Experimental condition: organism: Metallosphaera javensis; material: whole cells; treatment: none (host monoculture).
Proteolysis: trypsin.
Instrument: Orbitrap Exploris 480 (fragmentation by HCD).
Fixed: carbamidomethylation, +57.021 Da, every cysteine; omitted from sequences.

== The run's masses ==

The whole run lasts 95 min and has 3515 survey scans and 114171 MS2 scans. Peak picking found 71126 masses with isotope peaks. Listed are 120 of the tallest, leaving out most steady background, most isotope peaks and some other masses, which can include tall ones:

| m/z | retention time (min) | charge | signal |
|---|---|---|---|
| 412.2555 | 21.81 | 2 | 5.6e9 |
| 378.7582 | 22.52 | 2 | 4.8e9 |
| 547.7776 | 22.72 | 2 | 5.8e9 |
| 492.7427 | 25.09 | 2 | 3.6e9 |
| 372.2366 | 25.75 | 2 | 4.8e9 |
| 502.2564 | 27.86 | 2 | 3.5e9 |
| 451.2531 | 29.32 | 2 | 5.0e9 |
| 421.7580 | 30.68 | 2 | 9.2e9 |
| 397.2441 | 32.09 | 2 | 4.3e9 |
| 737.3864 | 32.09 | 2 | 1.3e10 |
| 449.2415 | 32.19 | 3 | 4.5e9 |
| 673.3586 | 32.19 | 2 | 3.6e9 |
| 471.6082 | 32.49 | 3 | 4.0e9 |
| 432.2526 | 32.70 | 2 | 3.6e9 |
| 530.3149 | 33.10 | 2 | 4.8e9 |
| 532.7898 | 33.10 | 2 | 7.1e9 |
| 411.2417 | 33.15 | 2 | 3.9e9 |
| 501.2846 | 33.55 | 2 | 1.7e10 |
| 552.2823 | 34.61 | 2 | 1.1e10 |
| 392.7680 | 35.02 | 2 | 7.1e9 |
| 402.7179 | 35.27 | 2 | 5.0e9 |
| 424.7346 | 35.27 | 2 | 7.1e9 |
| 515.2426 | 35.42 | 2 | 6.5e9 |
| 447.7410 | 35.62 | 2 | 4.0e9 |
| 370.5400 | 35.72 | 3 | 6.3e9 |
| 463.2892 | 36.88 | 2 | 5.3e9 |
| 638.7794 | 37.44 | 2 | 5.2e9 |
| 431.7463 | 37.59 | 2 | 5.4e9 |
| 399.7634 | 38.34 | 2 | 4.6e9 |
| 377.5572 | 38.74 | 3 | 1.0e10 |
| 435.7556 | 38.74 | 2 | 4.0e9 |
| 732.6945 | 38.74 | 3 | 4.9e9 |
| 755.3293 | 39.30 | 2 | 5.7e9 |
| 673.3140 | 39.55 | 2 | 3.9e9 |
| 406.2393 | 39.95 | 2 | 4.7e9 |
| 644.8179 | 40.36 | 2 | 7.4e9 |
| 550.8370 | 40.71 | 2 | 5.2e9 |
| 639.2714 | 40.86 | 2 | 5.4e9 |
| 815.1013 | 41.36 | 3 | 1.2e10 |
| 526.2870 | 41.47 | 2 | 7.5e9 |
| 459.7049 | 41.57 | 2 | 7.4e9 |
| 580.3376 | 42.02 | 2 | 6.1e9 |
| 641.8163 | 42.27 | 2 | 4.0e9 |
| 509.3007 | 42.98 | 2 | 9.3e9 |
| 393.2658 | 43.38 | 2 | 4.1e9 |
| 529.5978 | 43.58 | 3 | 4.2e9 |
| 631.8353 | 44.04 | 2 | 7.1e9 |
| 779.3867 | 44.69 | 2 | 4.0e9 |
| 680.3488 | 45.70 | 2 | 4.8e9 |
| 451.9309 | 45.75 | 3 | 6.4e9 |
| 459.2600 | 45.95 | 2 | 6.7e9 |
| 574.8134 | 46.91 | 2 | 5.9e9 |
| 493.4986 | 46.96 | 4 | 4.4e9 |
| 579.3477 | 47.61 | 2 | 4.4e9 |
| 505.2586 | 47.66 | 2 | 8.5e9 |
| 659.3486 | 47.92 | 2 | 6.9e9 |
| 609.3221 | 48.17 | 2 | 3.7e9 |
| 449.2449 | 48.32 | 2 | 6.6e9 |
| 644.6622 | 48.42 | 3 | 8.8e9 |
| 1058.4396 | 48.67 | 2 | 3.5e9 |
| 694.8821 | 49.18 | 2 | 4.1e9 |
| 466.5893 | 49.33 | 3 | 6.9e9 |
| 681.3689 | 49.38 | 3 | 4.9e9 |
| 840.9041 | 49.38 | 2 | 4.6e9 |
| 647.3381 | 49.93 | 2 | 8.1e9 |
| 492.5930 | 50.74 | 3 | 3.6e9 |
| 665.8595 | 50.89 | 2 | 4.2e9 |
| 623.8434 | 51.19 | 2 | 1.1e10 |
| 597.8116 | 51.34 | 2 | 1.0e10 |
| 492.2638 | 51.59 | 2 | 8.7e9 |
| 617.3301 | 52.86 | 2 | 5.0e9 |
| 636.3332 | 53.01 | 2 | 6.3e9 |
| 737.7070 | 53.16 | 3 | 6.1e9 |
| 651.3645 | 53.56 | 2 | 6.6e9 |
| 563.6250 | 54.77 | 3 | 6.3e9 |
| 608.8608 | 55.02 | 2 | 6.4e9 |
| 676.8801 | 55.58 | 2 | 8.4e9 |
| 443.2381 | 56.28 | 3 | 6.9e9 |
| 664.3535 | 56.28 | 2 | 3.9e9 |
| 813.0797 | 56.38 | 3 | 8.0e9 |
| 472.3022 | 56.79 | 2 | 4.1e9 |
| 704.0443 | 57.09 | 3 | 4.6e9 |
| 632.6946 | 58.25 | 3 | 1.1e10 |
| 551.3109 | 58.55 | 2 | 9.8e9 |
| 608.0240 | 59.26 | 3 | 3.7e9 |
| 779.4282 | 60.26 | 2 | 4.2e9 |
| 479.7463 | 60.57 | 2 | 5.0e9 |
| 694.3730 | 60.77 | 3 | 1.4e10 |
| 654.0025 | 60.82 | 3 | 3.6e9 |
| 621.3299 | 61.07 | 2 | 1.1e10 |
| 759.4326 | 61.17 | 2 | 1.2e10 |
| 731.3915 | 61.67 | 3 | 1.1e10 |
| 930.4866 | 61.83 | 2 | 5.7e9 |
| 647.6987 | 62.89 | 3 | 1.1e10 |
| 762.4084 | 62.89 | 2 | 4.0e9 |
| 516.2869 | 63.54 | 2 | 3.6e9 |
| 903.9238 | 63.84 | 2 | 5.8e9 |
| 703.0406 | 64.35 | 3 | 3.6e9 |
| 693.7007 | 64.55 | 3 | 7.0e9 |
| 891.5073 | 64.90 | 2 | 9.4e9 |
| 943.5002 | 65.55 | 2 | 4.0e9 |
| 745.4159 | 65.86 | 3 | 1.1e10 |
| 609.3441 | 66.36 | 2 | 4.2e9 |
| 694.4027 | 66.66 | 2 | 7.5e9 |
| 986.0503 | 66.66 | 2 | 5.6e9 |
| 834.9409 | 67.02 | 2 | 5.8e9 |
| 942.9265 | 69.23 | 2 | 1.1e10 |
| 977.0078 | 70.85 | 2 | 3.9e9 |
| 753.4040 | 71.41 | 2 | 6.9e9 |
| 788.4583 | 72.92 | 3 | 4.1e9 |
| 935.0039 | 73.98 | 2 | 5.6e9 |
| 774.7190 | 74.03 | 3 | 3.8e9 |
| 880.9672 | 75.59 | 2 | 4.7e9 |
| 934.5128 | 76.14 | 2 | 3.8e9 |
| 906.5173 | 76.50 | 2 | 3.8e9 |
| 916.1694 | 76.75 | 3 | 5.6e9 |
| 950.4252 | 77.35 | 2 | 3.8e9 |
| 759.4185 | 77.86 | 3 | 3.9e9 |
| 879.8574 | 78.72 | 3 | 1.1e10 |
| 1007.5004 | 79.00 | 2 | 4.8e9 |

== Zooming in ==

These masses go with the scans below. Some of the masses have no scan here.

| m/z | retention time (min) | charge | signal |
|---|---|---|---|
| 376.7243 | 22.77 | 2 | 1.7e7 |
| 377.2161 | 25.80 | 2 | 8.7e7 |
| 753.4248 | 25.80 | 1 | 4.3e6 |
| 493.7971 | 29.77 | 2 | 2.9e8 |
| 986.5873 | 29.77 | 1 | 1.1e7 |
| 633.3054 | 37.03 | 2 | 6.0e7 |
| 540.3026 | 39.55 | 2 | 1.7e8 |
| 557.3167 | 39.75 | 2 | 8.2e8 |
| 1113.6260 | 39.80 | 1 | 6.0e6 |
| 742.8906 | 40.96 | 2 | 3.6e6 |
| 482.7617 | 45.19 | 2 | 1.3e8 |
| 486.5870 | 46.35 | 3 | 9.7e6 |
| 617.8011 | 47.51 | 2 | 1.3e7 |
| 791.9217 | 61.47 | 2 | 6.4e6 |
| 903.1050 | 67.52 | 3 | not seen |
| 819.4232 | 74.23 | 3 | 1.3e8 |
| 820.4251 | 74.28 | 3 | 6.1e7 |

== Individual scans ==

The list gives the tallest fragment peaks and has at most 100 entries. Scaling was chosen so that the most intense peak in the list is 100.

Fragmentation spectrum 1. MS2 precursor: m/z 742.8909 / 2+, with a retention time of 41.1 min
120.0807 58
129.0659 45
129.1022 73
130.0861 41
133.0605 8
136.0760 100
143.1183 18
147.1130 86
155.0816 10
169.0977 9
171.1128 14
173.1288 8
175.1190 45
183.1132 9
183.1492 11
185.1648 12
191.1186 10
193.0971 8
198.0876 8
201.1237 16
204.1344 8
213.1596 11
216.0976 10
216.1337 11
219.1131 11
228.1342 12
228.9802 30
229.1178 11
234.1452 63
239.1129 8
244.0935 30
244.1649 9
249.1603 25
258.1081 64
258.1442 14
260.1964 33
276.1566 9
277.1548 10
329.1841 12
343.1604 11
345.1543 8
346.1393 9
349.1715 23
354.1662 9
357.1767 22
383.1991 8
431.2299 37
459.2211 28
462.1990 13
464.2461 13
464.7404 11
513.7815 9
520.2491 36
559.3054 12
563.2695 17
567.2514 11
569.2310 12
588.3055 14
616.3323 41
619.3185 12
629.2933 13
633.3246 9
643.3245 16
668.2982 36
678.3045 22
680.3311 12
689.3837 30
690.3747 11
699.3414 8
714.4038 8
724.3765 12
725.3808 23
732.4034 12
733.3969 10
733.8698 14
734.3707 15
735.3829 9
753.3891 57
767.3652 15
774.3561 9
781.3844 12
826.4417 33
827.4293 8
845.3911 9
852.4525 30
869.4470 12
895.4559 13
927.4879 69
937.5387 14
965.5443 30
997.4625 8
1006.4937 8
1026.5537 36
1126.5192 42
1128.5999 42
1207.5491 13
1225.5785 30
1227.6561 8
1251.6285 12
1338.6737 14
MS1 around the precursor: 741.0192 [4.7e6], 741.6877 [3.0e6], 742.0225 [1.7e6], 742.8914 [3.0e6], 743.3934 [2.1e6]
Peptide: none found

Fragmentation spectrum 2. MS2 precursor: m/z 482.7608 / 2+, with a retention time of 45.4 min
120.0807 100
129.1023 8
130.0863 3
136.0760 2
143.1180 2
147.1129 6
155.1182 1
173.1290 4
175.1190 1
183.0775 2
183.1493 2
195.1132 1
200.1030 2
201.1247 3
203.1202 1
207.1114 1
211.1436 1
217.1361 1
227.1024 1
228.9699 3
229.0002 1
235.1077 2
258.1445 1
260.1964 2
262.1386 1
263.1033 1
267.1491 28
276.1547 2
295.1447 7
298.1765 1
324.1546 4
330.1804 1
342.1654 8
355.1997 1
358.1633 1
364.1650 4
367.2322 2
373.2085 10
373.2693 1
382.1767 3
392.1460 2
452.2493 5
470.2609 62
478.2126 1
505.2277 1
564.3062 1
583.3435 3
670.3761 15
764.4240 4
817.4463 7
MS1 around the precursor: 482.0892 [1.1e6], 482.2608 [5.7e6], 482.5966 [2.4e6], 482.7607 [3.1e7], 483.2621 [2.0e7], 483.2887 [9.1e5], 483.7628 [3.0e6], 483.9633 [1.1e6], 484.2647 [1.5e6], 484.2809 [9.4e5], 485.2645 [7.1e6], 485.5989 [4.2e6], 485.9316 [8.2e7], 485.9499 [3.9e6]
Peptide: FFSLPPEK
Certainty: 99%
Next best: nothing close
Explained peaks: 120.08 immonium F, 470.26 y4, 267.15 a2, 670.38 y6, 373.21 y3, 129.10 y1-H2O, 817.45 y7, 295.14 b2, 147.11 y1, 452.25 y4-H2O, 324.15 int PPE, 364.17 b3-H2O, 173.13 int SL-CO, 130.09 y1-NH3, 382.18 b3, 201.12 int SL, 583.34 y5, 183.15 int LP-CO, 235.11 int FS, 276.15 y2, 211.14 int LP, 227.10 int PE, 258.14 y2-H2O, 207.11 int FS-CO, 298.18 int SLP, 195.11 int PP, 355.20 y3-H2O

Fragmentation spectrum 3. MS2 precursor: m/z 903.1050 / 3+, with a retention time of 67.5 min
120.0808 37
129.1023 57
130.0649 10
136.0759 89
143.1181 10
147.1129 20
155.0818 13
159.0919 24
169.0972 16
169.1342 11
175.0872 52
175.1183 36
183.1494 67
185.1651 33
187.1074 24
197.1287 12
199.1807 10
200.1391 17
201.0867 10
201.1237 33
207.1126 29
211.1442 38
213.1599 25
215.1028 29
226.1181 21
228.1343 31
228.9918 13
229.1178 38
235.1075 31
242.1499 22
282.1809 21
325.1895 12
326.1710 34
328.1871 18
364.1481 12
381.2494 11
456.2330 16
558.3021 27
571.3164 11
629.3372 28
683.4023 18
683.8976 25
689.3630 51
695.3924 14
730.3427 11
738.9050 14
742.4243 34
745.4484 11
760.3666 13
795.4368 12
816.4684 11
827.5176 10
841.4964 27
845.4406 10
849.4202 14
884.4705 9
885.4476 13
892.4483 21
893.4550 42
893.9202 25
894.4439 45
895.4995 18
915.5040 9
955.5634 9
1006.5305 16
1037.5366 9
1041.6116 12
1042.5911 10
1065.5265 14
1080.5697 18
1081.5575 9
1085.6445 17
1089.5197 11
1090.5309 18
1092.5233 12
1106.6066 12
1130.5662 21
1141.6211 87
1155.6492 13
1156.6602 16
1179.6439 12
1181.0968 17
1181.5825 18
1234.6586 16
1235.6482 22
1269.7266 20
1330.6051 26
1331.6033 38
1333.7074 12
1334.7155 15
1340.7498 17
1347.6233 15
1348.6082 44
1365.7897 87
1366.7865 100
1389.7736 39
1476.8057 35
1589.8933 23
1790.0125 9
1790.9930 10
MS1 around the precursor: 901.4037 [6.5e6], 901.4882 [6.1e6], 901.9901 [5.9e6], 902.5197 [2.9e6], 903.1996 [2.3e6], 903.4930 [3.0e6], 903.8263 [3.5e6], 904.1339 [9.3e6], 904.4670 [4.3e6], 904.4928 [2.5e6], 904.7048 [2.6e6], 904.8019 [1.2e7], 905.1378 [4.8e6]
Peptide: no peptide assigned

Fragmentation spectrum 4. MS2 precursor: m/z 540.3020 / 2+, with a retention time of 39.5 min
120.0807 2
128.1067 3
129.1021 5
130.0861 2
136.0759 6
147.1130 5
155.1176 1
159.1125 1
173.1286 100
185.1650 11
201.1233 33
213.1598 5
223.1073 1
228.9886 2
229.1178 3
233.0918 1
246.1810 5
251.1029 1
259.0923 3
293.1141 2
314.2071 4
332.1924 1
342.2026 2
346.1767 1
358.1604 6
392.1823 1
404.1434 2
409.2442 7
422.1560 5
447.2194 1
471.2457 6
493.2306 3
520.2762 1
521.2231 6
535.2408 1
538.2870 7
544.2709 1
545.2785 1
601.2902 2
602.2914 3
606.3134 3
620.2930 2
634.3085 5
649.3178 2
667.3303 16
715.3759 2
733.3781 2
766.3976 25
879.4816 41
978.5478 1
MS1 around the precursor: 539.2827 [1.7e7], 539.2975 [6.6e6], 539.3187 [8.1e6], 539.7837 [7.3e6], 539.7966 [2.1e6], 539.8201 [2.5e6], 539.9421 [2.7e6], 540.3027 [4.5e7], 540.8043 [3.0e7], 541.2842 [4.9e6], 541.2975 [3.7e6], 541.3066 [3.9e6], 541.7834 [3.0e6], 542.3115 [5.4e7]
Peptide: TVIVEEYVK
Certainty: 99%
Next best: nothing close
Explained peaks: 173.13 a2, 879.48 y7, 201.12 b2, 766.40 y6, 667.33 y5, 185.17 int VI-CO, 409.24 y3, 538.29 y4, 136.08 immonium Y, 358.16 int VEE, 471.25 int IVEE, 521.22 int VEEY, 213.16 int VI, 129.10 y1-H2O, 422.16 int EEY, 246.18 y2, 147.11 y1, 314.21 b3, 259.09 int EE, 229.12 int VE, 293.11 int EY, 130.09 y1-NH3, 342.20 int IVE, 649.32 y5-H2O, 404.14 int EEY-H2O, 520.28 y4-H2O, 978.55 y8, 392.18 int EYV

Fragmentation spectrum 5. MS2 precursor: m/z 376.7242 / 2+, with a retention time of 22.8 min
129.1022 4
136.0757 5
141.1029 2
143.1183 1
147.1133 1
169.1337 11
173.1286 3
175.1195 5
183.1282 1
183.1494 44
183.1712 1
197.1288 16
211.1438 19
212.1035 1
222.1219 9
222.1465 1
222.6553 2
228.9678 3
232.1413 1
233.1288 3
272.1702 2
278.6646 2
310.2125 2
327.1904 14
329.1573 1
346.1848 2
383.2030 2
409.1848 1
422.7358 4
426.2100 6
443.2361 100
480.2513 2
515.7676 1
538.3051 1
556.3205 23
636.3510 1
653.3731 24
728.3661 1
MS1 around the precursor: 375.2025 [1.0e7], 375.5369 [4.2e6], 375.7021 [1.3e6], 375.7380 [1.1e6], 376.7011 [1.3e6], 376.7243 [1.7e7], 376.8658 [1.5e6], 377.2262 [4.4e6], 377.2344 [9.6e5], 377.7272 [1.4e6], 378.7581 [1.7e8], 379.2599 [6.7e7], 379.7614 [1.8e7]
Peptide: VPLPNGR
Certainty: 99%
Next best: nothing close
Explained peaks: 443.24 y4, 183.15 int PL-CO, 653.37 y6, 556.32 y5, 211.14 int PL, 197.13 b2, 327.19 y6^2, 169.13 a2, 222.12 y4^2, 426.21 y4-NH3, 175.12 y1, 346.18 y3, 278.66 y5^2, 310.21 b3, 232.14 y2, 212.10 int PN, 329.16 y3-NH3, 636.35 y6-NH3

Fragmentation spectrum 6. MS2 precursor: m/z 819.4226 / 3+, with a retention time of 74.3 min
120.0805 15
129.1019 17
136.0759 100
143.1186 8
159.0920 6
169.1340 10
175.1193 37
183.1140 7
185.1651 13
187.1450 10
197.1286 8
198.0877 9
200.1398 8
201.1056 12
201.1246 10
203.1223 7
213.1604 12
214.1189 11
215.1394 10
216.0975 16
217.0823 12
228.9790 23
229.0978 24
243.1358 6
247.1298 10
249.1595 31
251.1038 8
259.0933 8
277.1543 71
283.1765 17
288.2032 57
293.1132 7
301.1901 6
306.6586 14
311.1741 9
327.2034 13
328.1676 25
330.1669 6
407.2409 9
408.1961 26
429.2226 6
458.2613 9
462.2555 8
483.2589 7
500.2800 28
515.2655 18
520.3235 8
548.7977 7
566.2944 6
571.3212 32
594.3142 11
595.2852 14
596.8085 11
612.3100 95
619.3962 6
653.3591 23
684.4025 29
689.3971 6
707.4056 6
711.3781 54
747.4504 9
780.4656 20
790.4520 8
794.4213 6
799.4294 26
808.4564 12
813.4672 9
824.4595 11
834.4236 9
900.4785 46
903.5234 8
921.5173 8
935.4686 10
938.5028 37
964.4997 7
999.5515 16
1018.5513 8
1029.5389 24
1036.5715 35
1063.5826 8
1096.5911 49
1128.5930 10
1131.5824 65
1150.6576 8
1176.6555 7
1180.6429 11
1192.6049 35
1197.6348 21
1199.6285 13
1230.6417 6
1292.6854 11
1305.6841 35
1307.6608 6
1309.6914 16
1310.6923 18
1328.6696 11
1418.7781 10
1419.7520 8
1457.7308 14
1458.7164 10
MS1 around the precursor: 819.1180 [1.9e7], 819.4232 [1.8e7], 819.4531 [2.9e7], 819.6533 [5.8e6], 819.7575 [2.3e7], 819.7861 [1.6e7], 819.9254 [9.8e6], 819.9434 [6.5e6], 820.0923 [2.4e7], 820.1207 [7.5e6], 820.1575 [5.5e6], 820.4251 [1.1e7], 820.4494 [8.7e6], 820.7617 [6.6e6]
Peptide: ELLHTITLDYEEVTDIAPDIR
Certainty: 99%
Next best: nothing close
Explained peaks: 136.08 immonium Y, 277.15 y5-H2O^2, 288.20 y2, 900.48 y8, 175.12 y1, 1036.57 b9, 571.32 y5, 684.40 y6, 500.28 y4, 799.43 y7, 780.47 a7, 999.55 y9, 1457.73 b12, 1199.63 b10, 808.46 b7, 594.31 b5, 1328.67 b11, 215.14 a2, 1128.59 y10, 903.52 b8-H2O, 1018.55 b9-H2O, 790.45 b7-H2O, 483.26 y4-NH3, 689.40 b6-H2O, 330.17 int TLD, 707.41 b6, 243.14 b2

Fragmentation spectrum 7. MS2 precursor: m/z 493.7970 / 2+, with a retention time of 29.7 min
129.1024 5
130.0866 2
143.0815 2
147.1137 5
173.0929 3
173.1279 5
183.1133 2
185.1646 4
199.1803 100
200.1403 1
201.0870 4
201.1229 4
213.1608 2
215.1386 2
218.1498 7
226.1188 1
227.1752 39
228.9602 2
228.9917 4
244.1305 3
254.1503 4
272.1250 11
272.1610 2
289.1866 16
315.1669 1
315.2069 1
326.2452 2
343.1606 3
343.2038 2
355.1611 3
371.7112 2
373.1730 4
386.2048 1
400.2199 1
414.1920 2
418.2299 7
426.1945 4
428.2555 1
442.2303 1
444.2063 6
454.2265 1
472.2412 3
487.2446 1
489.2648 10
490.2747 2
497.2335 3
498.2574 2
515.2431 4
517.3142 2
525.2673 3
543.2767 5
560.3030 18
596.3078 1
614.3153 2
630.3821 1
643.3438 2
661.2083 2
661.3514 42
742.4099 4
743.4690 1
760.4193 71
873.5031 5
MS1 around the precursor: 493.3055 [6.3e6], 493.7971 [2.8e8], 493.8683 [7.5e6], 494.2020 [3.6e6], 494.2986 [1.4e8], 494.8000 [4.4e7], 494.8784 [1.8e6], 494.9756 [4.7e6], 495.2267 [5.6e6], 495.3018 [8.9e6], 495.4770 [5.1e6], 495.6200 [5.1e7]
Peptide: LIVTAAEAAK
Certainty: 99%
Next best: nothing close
Explained peaks: 199.18 a2, 760.42 y8, 661.35 y7, 227.18 b2, 560.30 y6, 289.19 y3, 272.13 int AAE, 489.26 y5, 218.15 y2, 418.23 y4, 147.11 y1, 129.10 y1-H2O, 873.50 y9, 543.28 y6-NH3, 185.16 int IV-CO, 373.17 int TAAE, 201.12 y2-NH3, 742.41 y8-H2O, 201.09 int AE, 343.16 int AAEA, 472.24 y5-NH3, 244.13 int TAA, 173.09 int TA, 143.08 int AA, 326.25 b3, 272.16 y3-NH3, 130.09 y1-NH3, 643.34 y7-H2O, 371.71 y8-H2O^2, 213.16 int IV, 226.12 int TAA-H2O, 400.22 y4-H2O, 200.14 y2-H2O

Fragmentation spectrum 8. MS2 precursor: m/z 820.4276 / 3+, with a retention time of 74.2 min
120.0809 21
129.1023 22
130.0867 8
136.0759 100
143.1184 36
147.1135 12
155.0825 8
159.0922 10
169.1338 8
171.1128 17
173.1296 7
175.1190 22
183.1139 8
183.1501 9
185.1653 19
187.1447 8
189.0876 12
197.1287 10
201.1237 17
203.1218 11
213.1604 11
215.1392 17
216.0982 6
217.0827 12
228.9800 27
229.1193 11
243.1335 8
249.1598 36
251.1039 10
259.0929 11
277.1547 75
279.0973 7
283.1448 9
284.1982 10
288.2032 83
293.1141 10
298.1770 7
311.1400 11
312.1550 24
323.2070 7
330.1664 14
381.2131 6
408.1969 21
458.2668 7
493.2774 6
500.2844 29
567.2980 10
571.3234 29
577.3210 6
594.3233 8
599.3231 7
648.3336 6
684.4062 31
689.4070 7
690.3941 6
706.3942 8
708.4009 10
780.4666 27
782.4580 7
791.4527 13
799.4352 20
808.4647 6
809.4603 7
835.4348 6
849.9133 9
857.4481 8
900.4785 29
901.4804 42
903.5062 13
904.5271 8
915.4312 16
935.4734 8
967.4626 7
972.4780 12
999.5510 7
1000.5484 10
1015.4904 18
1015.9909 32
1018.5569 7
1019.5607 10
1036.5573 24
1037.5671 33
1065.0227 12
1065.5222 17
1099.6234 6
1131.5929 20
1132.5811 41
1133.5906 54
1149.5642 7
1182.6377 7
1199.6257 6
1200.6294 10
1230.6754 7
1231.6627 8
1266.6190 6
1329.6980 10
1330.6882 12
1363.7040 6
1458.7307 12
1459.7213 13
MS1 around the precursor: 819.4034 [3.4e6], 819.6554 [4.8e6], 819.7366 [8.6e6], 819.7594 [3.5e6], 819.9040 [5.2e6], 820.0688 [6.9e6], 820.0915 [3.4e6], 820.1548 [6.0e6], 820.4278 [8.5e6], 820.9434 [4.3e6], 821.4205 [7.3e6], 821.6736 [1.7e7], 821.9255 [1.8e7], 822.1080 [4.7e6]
Peptide: ELLHTITLDYEEVTDIAPDIR as its M+3 isotope
Certainty: 99%
Next best: nothing close
Explained peaks: 136.08 immonium Y, 288.20 y2, 277.15 y5-H2O^2, 901.48 y8 isotope, 1132.58 b20-H2O^2, 1037.57 b9 isotope, 684.41 y6, 571.32 y5, 500.28 y4, 900.48 y8, 780.47 a7, 1036.56 b9, 312.16 int TLD-H2O, 175.12 y1, 799.44 y7, 215.14 a2, 330.17 int TLD, 1200.63 b10 isotope, 1019.56 b9-H2O isotope, 1000.55 y9 isotope, 594.32 b5, 243.13 b2, 1018.56 b9-H2O, 999.55 y9, 689.41 b6-H2O, 1199.63 b10, 808.46 b7, 493.28 b4

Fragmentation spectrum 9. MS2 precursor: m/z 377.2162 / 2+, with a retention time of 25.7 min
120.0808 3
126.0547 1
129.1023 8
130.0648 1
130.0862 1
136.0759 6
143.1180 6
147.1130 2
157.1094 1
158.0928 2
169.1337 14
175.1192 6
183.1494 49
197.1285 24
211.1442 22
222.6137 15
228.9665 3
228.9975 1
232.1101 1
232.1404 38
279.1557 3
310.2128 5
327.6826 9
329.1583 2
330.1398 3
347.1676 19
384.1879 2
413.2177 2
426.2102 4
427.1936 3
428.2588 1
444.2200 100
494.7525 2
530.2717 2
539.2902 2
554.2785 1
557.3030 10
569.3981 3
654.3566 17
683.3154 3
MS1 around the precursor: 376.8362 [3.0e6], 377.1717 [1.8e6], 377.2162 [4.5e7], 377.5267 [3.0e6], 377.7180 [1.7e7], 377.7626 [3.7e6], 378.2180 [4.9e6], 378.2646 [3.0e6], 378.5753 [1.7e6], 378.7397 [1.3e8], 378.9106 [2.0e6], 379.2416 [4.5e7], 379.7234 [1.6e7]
Against scan 5, this peptide measures about 0.98 Da heavier. The peaks in common include that scan's b2, b3, y1 and y2. Shifted by that mass, divided by the ion's charge: that scan's y3 to 347.17, y4 to 444.22, y4^2 to 222.61, y5 to 557.30, y5^2 to 279.16.
Peptide: VPLPN(+0.98)GR
Certainty: 99%
Next best: nothing close
Explained peaks: 444.22 y4, 183.15 int PL-CO, 232.14 y2, 197.13 b2, 211.14 int PL, 347.17 y3, 654.36 y6, 222.61 y4^2, 169.13 a2, 557.30 y5, 327.68 y6^2, 175.12 y1, 310.21 b3, 426.21 y4-H2O, 427.19 y4-NH3, 330.14 y3-NH3, 279.16 y5^2, 329.16 y3-H2O, 158.09 y1-NH3, 157.11 y1-H2O

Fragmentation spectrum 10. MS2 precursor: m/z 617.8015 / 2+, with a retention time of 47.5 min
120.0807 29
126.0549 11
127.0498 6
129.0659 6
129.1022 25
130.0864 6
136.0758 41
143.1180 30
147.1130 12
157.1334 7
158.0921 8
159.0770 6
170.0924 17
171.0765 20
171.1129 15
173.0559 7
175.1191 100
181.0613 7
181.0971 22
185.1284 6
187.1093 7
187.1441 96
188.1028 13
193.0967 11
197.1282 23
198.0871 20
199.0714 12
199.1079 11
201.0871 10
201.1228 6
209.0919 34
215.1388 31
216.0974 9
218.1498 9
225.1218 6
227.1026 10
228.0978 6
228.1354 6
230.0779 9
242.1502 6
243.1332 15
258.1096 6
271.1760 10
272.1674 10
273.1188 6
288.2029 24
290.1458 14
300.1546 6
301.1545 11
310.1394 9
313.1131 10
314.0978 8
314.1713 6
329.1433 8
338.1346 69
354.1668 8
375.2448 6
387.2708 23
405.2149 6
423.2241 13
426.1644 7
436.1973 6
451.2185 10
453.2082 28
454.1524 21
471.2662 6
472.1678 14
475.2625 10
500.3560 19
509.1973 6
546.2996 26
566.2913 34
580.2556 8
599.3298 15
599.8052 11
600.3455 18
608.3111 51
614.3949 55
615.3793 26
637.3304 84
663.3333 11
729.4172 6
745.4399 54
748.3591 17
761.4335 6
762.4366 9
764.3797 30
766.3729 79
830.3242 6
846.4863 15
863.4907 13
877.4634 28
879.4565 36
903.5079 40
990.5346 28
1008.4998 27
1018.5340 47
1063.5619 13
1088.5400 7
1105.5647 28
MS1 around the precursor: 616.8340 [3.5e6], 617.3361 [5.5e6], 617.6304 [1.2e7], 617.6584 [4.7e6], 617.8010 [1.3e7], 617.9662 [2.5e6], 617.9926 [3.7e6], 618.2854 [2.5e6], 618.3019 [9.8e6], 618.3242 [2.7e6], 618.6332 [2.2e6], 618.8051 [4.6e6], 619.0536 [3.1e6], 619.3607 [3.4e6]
Peptide: EPELEALYDR
Certainty: 99%
Next best: nothing close
Explained peaks: 175.12 y1, 637.33 y5, 766.37 y6, 338.13 b3-H2O, 136.08 immonium Y, 879.46 y7, 209.09 b2-H2O, 566.29 y4, 764.38 b7-H2O, 453.21 y3, 1008.50 y8, 748.36 y6-H2O, 290.15 y2, 199.11 a2, 451.22 b4-H2O, 227.10 b2, 158.09 y1-NH3, 580.26 b5-H2O, 314.17 int LEA, 273.12 y2-NH3

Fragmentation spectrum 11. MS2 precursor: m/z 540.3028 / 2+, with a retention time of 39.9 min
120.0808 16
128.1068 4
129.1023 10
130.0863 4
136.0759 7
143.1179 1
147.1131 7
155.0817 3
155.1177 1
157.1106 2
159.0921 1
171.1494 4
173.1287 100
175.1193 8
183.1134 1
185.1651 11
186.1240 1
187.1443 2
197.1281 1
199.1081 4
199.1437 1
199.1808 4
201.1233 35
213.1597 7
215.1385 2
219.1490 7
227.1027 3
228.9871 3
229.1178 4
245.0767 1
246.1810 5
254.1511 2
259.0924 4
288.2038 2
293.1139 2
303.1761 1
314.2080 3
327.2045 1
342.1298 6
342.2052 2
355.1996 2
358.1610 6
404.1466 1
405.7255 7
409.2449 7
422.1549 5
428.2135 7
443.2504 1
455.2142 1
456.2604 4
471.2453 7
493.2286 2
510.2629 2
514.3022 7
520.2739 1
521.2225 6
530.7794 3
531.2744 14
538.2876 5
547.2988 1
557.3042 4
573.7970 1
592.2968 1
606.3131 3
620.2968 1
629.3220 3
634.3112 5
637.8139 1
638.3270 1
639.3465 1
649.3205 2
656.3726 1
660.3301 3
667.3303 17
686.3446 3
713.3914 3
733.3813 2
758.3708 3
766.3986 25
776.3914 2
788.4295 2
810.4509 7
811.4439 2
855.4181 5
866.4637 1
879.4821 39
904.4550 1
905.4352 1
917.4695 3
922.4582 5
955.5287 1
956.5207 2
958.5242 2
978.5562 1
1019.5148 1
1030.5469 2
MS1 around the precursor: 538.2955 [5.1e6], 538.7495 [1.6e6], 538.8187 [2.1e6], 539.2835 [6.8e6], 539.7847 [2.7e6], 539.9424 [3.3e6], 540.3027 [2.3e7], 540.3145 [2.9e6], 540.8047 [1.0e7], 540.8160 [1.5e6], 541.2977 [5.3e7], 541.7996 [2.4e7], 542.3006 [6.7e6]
Same precursor as scan 4 and at about the same time. The peaks in common include that scan's y1, y2, y3, y4, y5, y6, y7 and y8.
Peptide: TVIVEEYVK
Certainty: 99%
Next best: nothing close
Explained peaks: 173.13 a2, 879.48 y7, 201.12 b2, 766.40 y6, 667.33 y5, 185.17 int VI-CO, 129.10 y1-H2O, 409.24 y3, 136.08 immonium Y, 471.25 int IVEE, 213.16 int VI, 147.11 y1, 521.22 int VEEY, 358.16 int VEE, 538.29 y4, 422.15 int EEY, 246.18 y2, 229.12 int VE, 130.09 y1-NH3, 259.09 int EE, 314.21 b3, 342.21 int IVE, 293.11 int EY, 649.32 y5-H2O, 520.27 y4-H2O, 404.15 int EEY-H2O, 978.56 y8, 183.11 b2-H2O

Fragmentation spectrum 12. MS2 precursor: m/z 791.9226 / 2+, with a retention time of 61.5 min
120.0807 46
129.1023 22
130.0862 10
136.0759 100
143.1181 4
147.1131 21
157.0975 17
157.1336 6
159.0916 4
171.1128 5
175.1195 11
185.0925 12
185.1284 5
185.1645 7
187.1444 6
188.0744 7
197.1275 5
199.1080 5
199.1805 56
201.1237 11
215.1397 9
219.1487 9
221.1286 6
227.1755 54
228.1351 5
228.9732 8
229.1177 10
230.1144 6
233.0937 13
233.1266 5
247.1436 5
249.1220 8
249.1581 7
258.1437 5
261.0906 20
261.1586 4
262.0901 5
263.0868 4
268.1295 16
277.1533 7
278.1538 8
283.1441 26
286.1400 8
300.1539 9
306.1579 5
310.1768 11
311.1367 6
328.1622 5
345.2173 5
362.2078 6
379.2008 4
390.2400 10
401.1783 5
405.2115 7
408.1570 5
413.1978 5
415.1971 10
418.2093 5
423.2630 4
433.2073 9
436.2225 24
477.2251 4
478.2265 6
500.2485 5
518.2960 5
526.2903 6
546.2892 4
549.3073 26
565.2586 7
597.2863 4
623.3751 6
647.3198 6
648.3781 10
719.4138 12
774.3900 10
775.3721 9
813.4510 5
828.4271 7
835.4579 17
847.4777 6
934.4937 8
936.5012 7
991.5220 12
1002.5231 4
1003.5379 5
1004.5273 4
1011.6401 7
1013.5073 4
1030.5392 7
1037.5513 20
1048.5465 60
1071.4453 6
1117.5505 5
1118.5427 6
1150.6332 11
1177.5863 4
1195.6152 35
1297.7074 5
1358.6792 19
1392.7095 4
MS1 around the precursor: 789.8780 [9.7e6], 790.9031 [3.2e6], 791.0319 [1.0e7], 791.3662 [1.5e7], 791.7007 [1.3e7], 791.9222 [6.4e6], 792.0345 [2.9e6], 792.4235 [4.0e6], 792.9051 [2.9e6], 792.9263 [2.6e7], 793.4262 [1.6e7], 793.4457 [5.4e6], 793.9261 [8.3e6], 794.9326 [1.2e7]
Peptide: SPTFITTPDSLIYK
Certainty: 99%
Next best: nothing close
Explained peaks: 136.08 immonium Y, 120.08 immonium F, 129.10 y1-H2O, 147.11 y1, 1037.55 y9, 835.46 y7, 157.10 a2, 268.13 b3-H2O, 185.09 b2, 310.18 y2, 1150.63 y10, 415.20 b4-H2O, 130.09 y1-NH3, 390.24 int LIY, 300.15 int TTP, 433.21 b4, 286.14 b3, 936.50 y8, 405.21 a4, 623.38 y5, 362.21 int TFI, 526.29 int PDSLI, 518.30 a5, 1297.71 y11, 258.14 a3, 423.26 y3, 546.29 b5

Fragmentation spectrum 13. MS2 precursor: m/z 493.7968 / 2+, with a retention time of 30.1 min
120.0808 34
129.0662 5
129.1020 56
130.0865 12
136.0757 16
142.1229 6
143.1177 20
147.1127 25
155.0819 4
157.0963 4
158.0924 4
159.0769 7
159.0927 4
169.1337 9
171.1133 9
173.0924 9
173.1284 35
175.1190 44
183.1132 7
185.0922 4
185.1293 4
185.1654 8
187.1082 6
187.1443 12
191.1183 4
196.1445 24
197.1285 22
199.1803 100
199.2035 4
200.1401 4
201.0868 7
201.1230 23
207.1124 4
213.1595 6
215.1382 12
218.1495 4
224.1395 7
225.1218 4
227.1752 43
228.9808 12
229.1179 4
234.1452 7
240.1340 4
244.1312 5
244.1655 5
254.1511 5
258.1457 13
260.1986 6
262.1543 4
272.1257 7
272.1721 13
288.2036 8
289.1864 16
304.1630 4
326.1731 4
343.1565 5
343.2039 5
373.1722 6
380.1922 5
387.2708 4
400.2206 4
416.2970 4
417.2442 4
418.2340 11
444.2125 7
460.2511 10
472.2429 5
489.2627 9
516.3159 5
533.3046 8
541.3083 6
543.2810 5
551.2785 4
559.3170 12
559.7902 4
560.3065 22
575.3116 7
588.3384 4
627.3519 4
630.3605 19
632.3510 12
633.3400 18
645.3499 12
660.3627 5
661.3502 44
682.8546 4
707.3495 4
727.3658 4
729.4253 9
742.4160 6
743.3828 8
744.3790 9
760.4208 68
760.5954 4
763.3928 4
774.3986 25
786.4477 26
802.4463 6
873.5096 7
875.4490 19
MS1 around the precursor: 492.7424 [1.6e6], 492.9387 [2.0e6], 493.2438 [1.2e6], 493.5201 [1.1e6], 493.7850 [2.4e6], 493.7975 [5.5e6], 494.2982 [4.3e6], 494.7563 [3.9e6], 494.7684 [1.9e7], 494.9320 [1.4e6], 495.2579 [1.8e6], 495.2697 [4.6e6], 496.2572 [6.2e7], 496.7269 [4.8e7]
The same precursor as scan 7 and at about the same time. The peaks in common include that scan's y2, y3, y4, y5, y6, y7, y8 and y9.
Peptide: LIVTAAEAAK
Certainty: 99%
Next best: nothing close
Explained peaks: 199.18 a2, 760.42 y8, 129.10 y1-H2O, 661.35 y7, 227.18 b2, 147.11 y1, 201.12 y2-NH3, 560.31 y6, 289.19 y3, 130.09 y1-NH3, 418.23 y4, 489.26 y5, 272.13 int AAE, 873.51 y9, 742.42 y8-H2O, 373.17 int TAAE, 472.24 y5-NH3, 543.28 y6-NH3, 244.13 int TAA, 218.15 y2, 200.14 y2-H2O, 400.22 y4-H2O

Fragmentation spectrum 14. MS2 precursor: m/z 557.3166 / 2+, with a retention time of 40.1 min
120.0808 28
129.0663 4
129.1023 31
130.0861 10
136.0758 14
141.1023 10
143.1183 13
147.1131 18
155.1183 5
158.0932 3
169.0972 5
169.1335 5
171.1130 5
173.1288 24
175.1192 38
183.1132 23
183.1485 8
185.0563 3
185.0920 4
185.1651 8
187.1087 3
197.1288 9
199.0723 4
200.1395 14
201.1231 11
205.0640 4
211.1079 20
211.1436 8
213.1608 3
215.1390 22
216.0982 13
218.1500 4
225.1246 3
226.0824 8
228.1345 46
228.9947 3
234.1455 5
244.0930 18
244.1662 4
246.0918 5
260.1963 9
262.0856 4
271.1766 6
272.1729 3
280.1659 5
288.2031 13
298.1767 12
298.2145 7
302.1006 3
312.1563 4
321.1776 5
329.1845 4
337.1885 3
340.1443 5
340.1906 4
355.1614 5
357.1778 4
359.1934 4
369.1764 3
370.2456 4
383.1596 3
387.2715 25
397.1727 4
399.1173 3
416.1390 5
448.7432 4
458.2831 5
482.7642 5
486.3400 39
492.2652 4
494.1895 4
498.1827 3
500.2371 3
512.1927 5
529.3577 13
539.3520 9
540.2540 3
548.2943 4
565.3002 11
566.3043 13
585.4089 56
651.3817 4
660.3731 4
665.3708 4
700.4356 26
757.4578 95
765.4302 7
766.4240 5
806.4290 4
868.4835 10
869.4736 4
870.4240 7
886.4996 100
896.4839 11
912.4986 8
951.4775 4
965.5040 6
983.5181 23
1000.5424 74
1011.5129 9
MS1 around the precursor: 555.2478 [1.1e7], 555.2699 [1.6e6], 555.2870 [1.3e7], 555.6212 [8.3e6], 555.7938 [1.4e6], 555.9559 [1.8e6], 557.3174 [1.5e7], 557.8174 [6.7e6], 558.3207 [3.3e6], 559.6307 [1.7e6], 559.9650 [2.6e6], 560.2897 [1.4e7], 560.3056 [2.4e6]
Peptide: INEGDVVVIR
Certainty: 99%
Next best: nothing close
Explained peaks: 886.50 y8, 757.46 y7, 1000.54 y9, 585.41 y5, 228.13 b2, 486.34 y4, 175.12 y1, 700.44 y6, 387.27 y3, 983.52 y9-NH3, 211.11 b2-NH3, 244.09 int NE, 200.14 a2, 288.20 y2, 216.10 int NE-CO, 868.48 y8-H2O, 226.08 int NE-H2O, 185.17 int VI-CO, 298.21 int VVV, 271.18 y2-NH3, 416.14 int NEGD, 869.47 y8-NH3, 357.18 b3, 492.27 y9-NH3^2, 397.17 b4-NH3, 370.25 y3-NH3, 329.18 a3, 158.09 y1-NH3, 302.10 int EGD, 213.16 int VI

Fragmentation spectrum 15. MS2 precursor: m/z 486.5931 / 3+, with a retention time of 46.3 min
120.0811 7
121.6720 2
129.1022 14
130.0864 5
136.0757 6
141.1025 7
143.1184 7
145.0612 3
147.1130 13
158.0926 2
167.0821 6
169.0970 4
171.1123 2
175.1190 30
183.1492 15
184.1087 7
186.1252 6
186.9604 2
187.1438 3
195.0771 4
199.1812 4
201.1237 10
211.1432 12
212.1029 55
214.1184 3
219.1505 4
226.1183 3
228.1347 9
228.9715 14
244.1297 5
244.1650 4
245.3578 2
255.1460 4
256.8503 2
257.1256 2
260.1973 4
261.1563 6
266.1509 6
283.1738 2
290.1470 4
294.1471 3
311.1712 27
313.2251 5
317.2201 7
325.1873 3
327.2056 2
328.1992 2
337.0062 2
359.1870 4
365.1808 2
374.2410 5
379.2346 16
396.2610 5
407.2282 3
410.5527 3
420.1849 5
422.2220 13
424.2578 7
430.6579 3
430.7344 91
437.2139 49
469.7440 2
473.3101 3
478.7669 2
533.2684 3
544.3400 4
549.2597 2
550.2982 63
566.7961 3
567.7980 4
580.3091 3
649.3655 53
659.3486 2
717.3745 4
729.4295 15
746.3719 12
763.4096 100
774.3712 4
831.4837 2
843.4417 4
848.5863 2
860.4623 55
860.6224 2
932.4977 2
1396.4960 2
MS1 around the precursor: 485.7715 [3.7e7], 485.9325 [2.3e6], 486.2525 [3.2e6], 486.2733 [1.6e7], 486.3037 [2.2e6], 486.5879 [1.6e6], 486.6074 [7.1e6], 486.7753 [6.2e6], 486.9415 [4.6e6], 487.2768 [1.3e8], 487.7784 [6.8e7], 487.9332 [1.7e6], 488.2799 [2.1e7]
Peptide: unknown
Part of the spectrum fits: IPNVIFDR [z=2] - 175.12 y1, 211.14 b2, 290.15 y2, 325.19 b3, 424.26 b4, 437.21 y3, 550.30 y4, 649.37 y5, 763.41 y6, 860.46 y7

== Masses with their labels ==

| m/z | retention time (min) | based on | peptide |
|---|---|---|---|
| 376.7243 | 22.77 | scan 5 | VPLPNGR |
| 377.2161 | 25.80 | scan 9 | VPLPN(+0.98)GR |
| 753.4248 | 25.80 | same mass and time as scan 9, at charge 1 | VPLPN(+0.98)GR |
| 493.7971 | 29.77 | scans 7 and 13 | LIVTAAEAAK |
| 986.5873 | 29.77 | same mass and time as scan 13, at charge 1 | LIVTAAEAAK |
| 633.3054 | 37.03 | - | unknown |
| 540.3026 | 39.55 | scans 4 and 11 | TVIVEEYVK |
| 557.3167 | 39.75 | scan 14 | INEGDVVVIR |
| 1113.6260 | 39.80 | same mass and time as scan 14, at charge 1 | INEGDVVVIR |
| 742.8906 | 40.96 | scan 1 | unknown |
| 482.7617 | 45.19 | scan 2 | FFSLPPEK |
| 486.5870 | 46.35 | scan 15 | unknown |
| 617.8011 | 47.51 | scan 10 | EPELEALYDR |
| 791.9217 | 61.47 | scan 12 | SPTFITTPDSLIYK |
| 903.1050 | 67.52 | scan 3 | unknown |
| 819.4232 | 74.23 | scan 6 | ELLHTITLDYEEVTDIAPDIR |
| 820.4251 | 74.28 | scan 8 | ELLHTITLDYEEVTDIAPDIR as its M+3 isotope |